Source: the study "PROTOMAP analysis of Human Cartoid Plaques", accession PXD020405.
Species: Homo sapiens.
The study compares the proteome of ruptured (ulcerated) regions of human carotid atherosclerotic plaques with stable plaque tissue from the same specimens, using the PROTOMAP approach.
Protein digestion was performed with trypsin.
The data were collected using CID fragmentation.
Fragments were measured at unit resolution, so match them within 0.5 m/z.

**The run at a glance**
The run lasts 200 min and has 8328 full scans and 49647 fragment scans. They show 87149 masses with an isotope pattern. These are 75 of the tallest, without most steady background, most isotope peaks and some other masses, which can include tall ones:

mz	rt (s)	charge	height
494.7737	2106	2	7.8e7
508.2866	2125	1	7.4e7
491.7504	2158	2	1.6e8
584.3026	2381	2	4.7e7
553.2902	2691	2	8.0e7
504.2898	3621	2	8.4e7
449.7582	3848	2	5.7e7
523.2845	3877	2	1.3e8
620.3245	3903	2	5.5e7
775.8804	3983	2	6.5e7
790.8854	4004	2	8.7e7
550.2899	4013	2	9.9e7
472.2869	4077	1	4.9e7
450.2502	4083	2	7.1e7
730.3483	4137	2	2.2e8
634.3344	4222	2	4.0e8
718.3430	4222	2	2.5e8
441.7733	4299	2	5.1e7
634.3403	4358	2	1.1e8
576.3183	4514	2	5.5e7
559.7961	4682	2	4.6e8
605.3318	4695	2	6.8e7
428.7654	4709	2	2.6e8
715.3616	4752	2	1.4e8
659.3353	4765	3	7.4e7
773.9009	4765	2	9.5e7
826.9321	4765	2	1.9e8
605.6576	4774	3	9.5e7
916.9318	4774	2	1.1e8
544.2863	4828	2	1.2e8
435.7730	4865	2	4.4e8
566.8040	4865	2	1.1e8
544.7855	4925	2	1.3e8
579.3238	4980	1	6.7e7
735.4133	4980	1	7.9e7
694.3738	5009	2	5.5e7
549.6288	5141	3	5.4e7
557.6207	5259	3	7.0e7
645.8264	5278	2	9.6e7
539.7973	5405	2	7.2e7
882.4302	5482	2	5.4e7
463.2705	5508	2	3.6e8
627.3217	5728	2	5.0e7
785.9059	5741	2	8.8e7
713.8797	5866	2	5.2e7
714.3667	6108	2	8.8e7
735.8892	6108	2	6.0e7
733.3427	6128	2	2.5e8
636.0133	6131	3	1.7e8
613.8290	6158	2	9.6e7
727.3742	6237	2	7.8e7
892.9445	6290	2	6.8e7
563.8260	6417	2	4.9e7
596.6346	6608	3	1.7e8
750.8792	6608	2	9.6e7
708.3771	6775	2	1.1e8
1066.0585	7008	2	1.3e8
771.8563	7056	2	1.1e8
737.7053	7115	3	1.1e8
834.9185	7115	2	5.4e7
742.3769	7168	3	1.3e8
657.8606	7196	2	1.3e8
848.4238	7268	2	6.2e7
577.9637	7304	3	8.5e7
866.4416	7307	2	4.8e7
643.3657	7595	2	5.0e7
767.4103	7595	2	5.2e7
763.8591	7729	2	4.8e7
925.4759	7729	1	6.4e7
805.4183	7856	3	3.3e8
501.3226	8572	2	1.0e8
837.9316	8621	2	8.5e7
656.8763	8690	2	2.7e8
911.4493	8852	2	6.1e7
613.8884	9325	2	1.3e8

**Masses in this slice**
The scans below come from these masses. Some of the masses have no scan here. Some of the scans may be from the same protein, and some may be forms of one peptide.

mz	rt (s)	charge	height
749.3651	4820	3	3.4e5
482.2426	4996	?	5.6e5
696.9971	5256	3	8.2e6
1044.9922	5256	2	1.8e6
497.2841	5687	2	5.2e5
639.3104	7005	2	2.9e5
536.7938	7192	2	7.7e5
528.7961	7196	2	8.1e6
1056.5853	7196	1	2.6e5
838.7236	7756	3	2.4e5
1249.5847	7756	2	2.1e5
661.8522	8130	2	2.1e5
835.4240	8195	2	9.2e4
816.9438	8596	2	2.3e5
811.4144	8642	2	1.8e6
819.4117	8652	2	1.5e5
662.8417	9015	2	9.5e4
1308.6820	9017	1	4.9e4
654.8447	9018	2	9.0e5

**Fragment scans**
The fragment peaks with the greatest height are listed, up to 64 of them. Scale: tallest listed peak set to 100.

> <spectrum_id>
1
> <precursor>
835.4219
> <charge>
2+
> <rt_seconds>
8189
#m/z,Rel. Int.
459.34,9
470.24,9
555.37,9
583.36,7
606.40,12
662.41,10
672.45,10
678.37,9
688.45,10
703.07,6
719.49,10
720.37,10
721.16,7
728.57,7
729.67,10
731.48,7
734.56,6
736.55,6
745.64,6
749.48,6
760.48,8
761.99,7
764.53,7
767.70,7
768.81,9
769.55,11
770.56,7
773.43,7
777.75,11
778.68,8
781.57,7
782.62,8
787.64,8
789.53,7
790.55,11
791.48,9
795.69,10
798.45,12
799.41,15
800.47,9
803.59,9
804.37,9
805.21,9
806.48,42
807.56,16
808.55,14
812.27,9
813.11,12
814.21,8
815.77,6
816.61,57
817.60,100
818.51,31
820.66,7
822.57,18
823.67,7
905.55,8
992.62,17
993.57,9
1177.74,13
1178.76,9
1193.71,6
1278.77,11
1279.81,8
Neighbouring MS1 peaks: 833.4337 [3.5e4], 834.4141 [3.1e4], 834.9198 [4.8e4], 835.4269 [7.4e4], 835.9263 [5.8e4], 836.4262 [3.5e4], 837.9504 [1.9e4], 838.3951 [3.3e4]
Matched peaks:
y4 459.34
y5 606.40
y6 719.49
y7 806.48
y8 905.55
y9 992.62
y11 1177.74
y12 1278.77
b6 678.37
y7-NH3 789.53
b11-H2O 1193.71
y7 iso1 807.56
y9 iso1 993.57
y11 iso1 1178.76
y12 iso1 1279.81
Best hit: DP(ox)YTGQSVSLFQALK 70% or anything else 30%

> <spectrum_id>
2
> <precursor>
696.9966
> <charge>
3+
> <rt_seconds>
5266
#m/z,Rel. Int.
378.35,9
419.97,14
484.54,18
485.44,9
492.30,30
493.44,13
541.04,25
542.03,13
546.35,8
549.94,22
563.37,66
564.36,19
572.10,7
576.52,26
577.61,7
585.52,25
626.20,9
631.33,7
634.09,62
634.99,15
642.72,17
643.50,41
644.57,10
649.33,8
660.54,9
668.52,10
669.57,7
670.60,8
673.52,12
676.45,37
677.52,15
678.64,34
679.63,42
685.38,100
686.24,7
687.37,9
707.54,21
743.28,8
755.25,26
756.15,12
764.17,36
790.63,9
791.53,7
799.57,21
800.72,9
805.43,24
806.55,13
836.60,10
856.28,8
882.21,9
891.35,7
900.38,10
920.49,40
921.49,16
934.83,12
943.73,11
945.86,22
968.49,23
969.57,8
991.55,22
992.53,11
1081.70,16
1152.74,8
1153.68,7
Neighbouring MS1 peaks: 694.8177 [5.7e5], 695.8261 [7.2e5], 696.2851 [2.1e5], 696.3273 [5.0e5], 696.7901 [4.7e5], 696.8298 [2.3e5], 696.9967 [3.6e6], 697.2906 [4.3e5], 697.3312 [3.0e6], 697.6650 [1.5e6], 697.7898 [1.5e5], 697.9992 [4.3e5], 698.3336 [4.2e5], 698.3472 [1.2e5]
Matched peaks:
y4 378.35
y5 492.30
y6 563.37
y7 676.45
y8 805.43
y9 920.49
y10 991.55
y17++ 945.86
b9++ 549.94
b10++ 585.52
b12++ 707.54
b13++ 764.17
b14++ 799.57
b17++ 943.73
y6-NH3 546.35
b8-NH3 968.49
b10-H2O++ 576.52
b11-H2O++ 634.09
b14-H2O++ 790.63
y6 iso1 564.36
y7 iso1 677.52
y8 iso1 806.55
y9 iso1 921.49
b8-NH3 iso1 969.57
y10 iso1 992.53
Best hit: QAQQERDELADEIANSSGK 99%

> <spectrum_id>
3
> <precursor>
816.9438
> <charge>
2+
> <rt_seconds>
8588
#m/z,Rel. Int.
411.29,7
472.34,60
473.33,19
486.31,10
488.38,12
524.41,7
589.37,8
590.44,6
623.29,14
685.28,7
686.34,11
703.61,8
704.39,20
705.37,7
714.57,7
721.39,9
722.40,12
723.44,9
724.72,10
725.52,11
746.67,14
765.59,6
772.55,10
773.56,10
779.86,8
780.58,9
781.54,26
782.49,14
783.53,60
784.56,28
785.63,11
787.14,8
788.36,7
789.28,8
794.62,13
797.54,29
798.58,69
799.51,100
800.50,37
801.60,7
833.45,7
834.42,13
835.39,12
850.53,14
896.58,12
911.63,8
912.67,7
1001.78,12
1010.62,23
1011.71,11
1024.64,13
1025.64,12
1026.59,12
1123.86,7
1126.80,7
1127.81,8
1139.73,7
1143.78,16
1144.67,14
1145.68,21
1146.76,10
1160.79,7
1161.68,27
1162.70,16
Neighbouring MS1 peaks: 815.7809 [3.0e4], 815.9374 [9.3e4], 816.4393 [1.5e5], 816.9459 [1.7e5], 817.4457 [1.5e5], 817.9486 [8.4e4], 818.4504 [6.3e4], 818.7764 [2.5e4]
Matched peaks:
y4 472.34
y6 686.34
y7 799.51
y10 1139.73
b7 721.39
b8 834.42
b11 1161.68
y7-H2O 781.54
b6-H2O 589.37
b7-NH3 704.39
b11-H2O 1143.78
y4 iso1 473.33
b7-NH3 iso1 705.37
y7-H2O iso1 782.49
y7 iso1 800.50
b11 iso1 1162.70
Best hit: TSSFALNLP(ox)TLPEVK 35% or anything else 65%

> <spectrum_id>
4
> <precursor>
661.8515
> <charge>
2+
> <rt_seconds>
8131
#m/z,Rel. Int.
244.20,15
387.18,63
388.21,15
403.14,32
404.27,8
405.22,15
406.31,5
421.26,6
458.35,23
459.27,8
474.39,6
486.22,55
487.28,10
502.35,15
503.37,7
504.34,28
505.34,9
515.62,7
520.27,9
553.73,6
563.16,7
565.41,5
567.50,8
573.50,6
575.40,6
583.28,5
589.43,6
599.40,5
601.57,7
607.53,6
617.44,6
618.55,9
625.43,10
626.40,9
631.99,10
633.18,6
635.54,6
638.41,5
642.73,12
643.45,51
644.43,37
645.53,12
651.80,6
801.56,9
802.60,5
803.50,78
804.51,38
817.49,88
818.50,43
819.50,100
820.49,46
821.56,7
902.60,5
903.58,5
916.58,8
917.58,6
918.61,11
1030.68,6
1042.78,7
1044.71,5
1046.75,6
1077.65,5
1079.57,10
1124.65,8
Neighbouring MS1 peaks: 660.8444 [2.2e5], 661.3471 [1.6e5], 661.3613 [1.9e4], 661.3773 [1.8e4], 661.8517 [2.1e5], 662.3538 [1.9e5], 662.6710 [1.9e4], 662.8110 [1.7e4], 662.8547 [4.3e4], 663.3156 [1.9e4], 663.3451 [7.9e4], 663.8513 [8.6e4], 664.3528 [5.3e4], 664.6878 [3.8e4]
Matched peaks: no assignments
Best hit: not identified

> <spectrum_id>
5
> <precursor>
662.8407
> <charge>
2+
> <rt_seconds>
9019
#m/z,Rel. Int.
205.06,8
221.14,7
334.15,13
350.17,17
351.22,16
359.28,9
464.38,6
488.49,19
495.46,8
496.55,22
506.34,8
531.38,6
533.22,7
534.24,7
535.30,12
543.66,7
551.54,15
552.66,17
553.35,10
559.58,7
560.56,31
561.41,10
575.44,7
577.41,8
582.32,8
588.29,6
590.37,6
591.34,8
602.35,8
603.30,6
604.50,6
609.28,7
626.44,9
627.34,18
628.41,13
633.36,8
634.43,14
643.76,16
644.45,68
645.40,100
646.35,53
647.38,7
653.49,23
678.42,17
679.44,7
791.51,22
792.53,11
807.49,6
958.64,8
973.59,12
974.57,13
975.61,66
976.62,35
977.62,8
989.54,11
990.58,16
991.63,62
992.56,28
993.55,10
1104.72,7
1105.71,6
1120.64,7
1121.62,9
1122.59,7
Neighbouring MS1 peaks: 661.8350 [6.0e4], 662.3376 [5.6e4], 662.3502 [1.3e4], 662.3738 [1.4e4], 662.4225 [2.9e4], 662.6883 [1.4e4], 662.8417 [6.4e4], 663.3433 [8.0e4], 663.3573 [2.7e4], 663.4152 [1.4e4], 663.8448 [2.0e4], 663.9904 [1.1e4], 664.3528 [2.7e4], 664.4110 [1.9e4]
Matched peaks:
y4 464.38
y5 535.30
y9 991.63
y9++ 496.55
y10 1120.64
y11++ 634.43
b2 205.06
b3 334.15
b9 974.57
b10 1121.62
y9-H2O 973.59
a6 633.36
y9 iso1 992.56
b10 iso1 1122.59
Best hit: GFEP(ox)TLEALFGK 45% or anything else 55%

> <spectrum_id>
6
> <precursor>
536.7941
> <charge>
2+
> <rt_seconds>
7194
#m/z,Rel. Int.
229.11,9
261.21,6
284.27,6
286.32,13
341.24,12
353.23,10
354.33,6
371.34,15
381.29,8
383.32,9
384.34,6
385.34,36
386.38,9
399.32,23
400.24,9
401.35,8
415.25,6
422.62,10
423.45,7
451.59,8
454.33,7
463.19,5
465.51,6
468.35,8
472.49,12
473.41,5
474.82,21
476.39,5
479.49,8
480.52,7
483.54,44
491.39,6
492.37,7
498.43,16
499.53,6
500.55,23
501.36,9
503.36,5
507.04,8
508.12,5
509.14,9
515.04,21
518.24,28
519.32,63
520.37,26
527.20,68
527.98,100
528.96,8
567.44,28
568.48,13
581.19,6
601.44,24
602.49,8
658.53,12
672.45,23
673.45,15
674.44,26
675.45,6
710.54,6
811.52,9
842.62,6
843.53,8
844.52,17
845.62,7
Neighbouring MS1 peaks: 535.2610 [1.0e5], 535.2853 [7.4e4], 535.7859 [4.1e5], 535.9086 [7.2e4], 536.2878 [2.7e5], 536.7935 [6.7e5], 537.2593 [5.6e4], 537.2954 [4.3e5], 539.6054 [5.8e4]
Matched peaks:
y3 401.35
y5 674.44
y7 844.52
b2 229.11
b3 286.32
b4 399.32
b6 672.45
y3-H2O 383.32
b4-H2O 381.29
a4 371.34
precursor-H2O++ 527.98
y5 iso1 675.45
y7 iso1 845.62
Best hit: LDGLC(cam)IP(ox)LR 45% or anything else 55%

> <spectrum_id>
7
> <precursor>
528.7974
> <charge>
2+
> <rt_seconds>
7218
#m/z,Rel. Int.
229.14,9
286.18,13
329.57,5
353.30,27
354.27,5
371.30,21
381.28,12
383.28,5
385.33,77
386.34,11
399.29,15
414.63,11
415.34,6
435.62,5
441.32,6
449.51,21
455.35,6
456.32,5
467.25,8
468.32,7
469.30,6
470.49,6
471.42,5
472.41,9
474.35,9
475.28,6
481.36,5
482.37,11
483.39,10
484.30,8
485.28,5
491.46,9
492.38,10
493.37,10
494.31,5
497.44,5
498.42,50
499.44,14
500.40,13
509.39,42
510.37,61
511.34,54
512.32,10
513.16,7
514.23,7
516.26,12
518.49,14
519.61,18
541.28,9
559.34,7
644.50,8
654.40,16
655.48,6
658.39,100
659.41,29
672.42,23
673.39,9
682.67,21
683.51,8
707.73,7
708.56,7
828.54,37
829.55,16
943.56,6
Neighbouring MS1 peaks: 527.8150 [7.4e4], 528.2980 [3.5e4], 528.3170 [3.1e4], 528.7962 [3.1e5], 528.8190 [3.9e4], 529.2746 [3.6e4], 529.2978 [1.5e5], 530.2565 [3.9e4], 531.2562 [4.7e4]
Matched peaks:
y3 385.33
y4 498.42
y5 658.39
y7 828.54
y8 943.56
y8++ 472.41
b2 229.14
b3 286.18
b4 399.29
b5 559.34
b6 672.42
y4-NH3 481.36
b4-H2O 381.28
b5-H2O 541.28
b6-H2O 654.40
a4 371.30
a6 644.50
y4 iso1 499.44
b6-H2O iso1 655.48
y5 iso1 659.41
b6 iso1 673.39
y7 iso1 829.55
Best hit: LDGLC(cam)IPLR 99%

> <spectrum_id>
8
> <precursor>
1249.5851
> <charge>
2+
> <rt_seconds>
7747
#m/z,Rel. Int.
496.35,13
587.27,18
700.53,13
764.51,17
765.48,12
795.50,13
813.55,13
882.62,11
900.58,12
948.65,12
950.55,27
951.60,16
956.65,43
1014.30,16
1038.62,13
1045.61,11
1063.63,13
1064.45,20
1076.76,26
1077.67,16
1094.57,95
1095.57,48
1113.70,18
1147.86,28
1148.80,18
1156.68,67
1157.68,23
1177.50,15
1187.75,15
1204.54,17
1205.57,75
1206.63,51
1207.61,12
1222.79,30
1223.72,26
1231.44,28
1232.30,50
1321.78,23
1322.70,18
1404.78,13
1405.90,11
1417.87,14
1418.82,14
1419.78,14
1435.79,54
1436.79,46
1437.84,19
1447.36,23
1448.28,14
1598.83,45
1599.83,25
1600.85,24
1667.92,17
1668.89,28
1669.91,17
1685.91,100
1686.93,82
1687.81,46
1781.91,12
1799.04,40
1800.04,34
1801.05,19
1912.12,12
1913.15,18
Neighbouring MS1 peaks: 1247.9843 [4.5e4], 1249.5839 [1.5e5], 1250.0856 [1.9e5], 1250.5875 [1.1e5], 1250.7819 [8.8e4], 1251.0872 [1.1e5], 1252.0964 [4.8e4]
Matched peaks:
y6 764.51
y8 950.55
y10 1094.57
y11 1222.79
y12 1321.78
y13 1435.79
y14 1598.83
y15 1685.91
y16 1799.04
y17 1912.12
y17++ 956.65
y18++ 1014.30
y21++ 1156.68
b6 587.27
b7 700.53
b8 813.55
b9 900.58
b10 1063.63
b13 1404.78
y13-NH3 1418.82
y15-H2O 1667.92
y15-NH3 1668.89
y16-NH3 1781.91
y21-H2O++ 1147.86
b8-H2O 795.50
b9-H2O 882.62
b10-H2O 1045.61
y8 iso1 951.60
y10 iso1 1095.57
y11 iso1 1223.72
y12 iso1 1322.70
b13 iso1 1405.90
y13-NH3 iso1 1419.78
y13 iso1 1436.79
y14 iso1 1599.83
y15-NH3 iso1 1669.91
y15 iso1 1686.93
y16 iso1 1800.04
y17 iso1 1913.15
Best hit: ADSVVDLLSYNVQGSGETTYDHK 99%

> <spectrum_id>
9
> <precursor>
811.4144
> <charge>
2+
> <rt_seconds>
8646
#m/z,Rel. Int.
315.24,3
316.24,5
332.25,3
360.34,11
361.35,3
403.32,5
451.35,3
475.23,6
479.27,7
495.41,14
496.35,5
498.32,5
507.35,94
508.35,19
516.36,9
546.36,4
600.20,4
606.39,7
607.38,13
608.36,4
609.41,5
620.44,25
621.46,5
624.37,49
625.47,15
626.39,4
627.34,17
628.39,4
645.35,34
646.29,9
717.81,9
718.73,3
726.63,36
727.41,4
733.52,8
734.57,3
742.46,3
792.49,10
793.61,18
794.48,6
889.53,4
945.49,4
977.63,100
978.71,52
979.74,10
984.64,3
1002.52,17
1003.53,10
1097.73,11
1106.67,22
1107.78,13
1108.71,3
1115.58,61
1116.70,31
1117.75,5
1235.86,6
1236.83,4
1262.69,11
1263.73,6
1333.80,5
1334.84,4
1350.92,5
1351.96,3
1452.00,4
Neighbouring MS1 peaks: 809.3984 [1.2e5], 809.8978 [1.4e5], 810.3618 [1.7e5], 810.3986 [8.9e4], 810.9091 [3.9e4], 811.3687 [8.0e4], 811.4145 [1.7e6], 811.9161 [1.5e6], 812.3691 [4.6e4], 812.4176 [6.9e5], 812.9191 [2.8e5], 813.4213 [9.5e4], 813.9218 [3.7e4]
Matched peaks:
y3 360.34
y4 507.35
y5 620.44
y6 733.52
y8 977.63
y9 1106.67
y12++ 726.63
b5 516.36
b6 645.35
b7 742.46
b8 889.53
b9 1002.52
b10 1115.58
b11 1262.69
y10-H2O++ 609.41
b5-H2O 498.32
b6-H2O 627.34
b9-H2O 984.64
b10-H2O 1097.73
y3 iso1 361.35
y4 iso1 508.35
y5 iso1 621.46
b6-H2O iso1 628.39
b6 iso1 646.29
y6 iso1 734.57
y8 iso1 978.71
b9 iso1 1003.53
y9 iso1 1107.78
b10 iso1 1116.70
b11 iso1 1263.73
Best hit: AVTDEEPFLIFANR 99%

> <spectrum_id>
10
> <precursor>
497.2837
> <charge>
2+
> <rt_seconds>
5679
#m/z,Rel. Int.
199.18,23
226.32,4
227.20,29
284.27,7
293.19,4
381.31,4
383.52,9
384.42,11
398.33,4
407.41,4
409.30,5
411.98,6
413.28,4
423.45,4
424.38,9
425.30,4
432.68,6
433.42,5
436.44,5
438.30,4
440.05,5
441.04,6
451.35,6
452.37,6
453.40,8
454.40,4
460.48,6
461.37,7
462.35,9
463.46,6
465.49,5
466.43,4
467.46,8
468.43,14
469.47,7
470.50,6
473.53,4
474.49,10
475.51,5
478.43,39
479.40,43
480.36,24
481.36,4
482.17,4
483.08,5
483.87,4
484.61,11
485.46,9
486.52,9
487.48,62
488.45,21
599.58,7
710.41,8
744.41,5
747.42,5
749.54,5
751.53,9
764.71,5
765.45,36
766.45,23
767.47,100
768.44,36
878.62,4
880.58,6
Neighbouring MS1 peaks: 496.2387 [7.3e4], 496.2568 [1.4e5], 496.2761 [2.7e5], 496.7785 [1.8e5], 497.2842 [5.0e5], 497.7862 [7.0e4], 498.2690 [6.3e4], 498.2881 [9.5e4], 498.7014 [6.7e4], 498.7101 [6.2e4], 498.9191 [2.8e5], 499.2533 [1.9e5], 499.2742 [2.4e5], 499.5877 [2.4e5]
Matched peaks: no assignments
Best hit: no reliable match

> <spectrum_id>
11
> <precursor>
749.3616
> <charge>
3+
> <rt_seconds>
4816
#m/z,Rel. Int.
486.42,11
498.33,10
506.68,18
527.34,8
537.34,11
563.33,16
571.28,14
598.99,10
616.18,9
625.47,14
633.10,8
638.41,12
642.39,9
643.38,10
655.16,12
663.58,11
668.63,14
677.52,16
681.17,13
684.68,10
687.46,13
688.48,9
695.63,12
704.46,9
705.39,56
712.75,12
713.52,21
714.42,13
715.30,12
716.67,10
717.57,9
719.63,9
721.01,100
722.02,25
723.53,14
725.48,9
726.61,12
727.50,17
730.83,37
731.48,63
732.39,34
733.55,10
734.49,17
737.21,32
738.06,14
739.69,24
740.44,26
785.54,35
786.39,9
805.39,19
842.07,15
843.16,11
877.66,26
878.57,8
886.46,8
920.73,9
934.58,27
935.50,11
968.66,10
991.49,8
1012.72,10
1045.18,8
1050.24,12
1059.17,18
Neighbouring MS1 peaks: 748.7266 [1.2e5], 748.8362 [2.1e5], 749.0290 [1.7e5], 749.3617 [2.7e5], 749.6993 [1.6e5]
Matched peaks:
y6 563.33
y8 805.39
y10 991.49
y19++ 1045.18
b11++ 663.58
b12++ 721.01
b13++ 785.54
b14++ 842.07
b15++ 877.66
b16++ 934.58
b19++ 1050.24
Best hit: RQAQQERDELADEIANSSGK picked at isotope +1 90%

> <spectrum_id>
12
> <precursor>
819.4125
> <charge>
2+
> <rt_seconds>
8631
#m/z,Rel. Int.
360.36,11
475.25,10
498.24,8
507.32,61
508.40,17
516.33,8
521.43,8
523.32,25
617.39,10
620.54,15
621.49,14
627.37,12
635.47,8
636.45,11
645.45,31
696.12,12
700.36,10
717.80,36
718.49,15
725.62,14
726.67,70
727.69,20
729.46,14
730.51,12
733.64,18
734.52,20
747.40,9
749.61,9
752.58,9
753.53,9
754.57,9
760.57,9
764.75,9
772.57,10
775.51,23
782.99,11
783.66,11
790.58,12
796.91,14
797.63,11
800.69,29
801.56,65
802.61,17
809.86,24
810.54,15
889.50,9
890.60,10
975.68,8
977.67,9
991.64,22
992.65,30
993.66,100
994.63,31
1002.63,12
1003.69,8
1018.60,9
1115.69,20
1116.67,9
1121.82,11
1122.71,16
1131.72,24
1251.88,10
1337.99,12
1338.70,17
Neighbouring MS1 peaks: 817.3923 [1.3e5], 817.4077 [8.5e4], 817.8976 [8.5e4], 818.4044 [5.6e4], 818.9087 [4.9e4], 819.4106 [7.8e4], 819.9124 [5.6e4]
Against scan 9, the neutral mass is about 16.00 Da heavier. The peaks in common include that scan's b5, b6, y3, y4, y5 and y6. Moved by the same mass, divided by the ion's charge: scan 9's b9 to 1018.60, b10 to 1131.72, y8 to 993.66, y9 to 1122.71, y12++ to 734.52.
Matched peaks:
y3 360.36
y4 507.32
y5 620.54
y6 733.64
y8 993.66
y9 1122.71
y10 1251.88
y12++ 734.52
b5 516.33
b6 645.45
b9 1018.60
b10 1131.72
b6-H2O 627.37
a6 617.39
precursor-H2O++ 810.54
y4 iso1 508.40
y8 iso1 994.63
Best hit: AVTDEEP(ox)FLIFANR 65% or anything else 35%

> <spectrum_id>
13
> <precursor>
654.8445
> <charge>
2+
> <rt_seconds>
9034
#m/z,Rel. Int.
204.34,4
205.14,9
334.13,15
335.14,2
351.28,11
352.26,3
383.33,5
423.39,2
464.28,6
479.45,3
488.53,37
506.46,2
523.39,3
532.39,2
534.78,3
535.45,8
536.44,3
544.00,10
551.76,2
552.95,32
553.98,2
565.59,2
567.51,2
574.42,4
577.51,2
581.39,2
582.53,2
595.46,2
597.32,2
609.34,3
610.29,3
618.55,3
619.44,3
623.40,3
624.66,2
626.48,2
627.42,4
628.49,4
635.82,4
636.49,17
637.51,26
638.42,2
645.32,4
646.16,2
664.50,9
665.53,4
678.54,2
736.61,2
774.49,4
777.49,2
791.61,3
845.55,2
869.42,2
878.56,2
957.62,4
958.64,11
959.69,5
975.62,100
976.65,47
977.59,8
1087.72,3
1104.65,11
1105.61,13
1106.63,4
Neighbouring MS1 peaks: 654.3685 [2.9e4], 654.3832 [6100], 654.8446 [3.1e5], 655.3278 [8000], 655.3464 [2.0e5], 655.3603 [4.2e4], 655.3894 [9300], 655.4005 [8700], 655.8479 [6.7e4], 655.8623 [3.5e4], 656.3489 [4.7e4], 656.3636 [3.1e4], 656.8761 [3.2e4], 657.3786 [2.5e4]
Matched peaks:
y2 204.34
y3 351.28
y4 464.28
y5 535.45
y6 664.50
y9 975.62
y9++ 488.53
y10 1104.65
y10++ 552.95
b2 205.14
b3 334.13
b6 645.32
b7 774.49
b8 845.55
b9 958.64
b10 1105.61
y9-H2O 957.62
y10-H2O++ 544.00
b6-H2O 627.42
y3 iso1 352.26
y5 iso1 536.44
b6 iso1 646.16
y6 iso1 665.53
b9 iso1 959.69
y9 iso1 976.65
b10 iso1 1106.63
Best hit: GFEPTLEALFGK 99%

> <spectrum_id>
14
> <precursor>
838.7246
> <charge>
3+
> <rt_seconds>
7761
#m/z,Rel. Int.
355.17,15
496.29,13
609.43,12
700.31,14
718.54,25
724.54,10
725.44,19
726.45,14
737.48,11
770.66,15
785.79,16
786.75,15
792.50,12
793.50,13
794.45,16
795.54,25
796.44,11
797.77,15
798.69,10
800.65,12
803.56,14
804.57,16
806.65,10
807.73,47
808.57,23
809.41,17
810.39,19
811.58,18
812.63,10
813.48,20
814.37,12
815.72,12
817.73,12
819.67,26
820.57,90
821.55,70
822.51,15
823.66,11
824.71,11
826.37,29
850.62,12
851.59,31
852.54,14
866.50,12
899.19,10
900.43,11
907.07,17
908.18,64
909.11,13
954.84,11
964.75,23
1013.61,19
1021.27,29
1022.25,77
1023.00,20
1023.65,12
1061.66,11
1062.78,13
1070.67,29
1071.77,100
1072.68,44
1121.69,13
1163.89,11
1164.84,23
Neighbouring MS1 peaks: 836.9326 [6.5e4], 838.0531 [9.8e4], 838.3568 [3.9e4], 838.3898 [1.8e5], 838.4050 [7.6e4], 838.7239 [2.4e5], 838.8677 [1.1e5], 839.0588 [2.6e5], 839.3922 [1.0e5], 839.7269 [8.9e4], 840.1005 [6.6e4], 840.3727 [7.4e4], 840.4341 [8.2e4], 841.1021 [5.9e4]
Matched peaks:
y14++ 807.73
y15++ 851.59
y16++ 908.18
y17++ 964.75
y18++ 1022.25
y19++ 1071.77
y21++ 1164.84
b7 700.31
b8 813.48
b9 900.43
b16++ 803.56
b4-H2O 355.17
b8 iso1 814.37
Best hit: ADSVVDLLSYNVQGSGETTYDH(ox)K 30% or anything else 70%

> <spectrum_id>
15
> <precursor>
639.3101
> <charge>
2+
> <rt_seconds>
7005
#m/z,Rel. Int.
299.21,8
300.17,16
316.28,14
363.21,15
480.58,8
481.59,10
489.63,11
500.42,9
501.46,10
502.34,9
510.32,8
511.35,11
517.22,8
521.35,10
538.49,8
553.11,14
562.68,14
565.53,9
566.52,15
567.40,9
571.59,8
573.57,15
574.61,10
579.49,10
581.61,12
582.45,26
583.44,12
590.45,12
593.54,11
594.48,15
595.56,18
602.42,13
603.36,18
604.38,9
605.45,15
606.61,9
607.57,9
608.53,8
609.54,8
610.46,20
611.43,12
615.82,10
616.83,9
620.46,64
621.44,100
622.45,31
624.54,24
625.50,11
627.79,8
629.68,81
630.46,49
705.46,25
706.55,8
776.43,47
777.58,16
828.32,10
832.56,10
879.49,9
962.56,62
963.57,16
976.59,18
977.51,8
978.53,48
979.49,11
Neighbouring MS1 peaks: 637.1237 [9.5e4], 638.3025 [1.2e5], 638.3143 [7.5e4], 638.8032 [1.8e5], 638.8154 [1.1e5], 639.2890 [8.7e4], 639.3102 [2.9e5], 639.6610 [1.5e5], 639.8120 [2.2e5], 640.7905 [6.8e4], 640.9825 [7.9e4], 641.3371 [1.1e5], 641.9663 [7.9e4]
Matched peaks:
y3 363.21
y5 590.45
y6 705.46
y7 776.43
y8 978.53
b2 300.17
b3 502.34
y6 iso1 706.55
y7 iso1 777.58
y8 iso1 979.49
Best hit: LWW(ox)ADQVSEK 40% or LW(ox)WADQVSEK 35% or anything else 25%

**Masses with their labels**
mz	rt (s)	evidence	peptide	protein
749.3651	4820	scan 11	RQAQQERDELADEIANSSGK picked at isotope +1	MYH9
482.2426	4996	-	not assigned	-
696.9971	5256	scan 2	QAQQERDELADEIANSSGK	MYH9
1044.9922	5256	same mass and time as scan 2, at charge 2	QAQQERDELADEIANSSGK	MYH9
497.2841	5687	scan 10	not assigned	-
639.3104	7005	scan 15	LWW(ox)ADQVSEK (only a guess)	LRP1, if the peptide is right
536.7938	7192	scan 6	LDGLC(cam)IP(ox)LR (only a guess)	LRP1, if the peptide is right
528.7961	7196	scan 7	LDGLC(cam)IPLR	LRP1
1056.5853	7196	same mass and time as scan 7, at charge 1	LDGLC(cam)IPLR	LRP1
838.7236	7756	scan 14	ADSVVDLLSYNVQGSGETTYDH(ox)K (only a guess)	APOB, if the peptide is right
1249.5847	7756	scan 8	ADSVVDLLSYNVQGSGETTYDHK	APOB
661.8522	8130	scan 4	not assigned	-
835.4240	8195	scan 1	DP(ox)YTGQSVSLFQALK (uncertain)	PLEC, if the peptide is right
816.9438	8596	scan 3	TSSFALNLP(ox)TLPEVK (only a guess)	APOB, if the peptide is right
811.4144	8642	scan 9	AVTDEEPFLIFANR	LRP1
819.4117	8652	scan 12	AVTDEEP(ox)FLIFANR (uncertain)	LRP1, if the peptide is right
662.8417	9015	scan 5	GFEP(ox)TLEALFGK (only a guess)	APOB, if the peptide is right
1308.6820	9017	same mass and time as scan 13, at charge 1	GFEPTLEALFGK	APOB
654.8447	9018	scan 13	GFEPTLEALFGK	APOB

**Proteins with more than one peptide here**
- Scans 2 and 11: 2 peptides of Myosin-9 (MYH9, P35579). These scans cover residues 1697-1716 of its 1960 residues.
- Scans 7 and 9: 2 peptides of Prolow-density lipoprotein receptor-related protein 1 (LRP1, Q07954). These scans cover residues 1071-1079 and 3023-3036 of its 4544 residues. Scans 6, 12 and 15 may belong here too.
- Scans 8 and 13: 2 peptides of Apolipoprotein B-100 (APOB, P04114). These scans cover residues 696-707 and 1393-1415 of its 4563 residues. Scans 3, 5 and 14 may belong here too.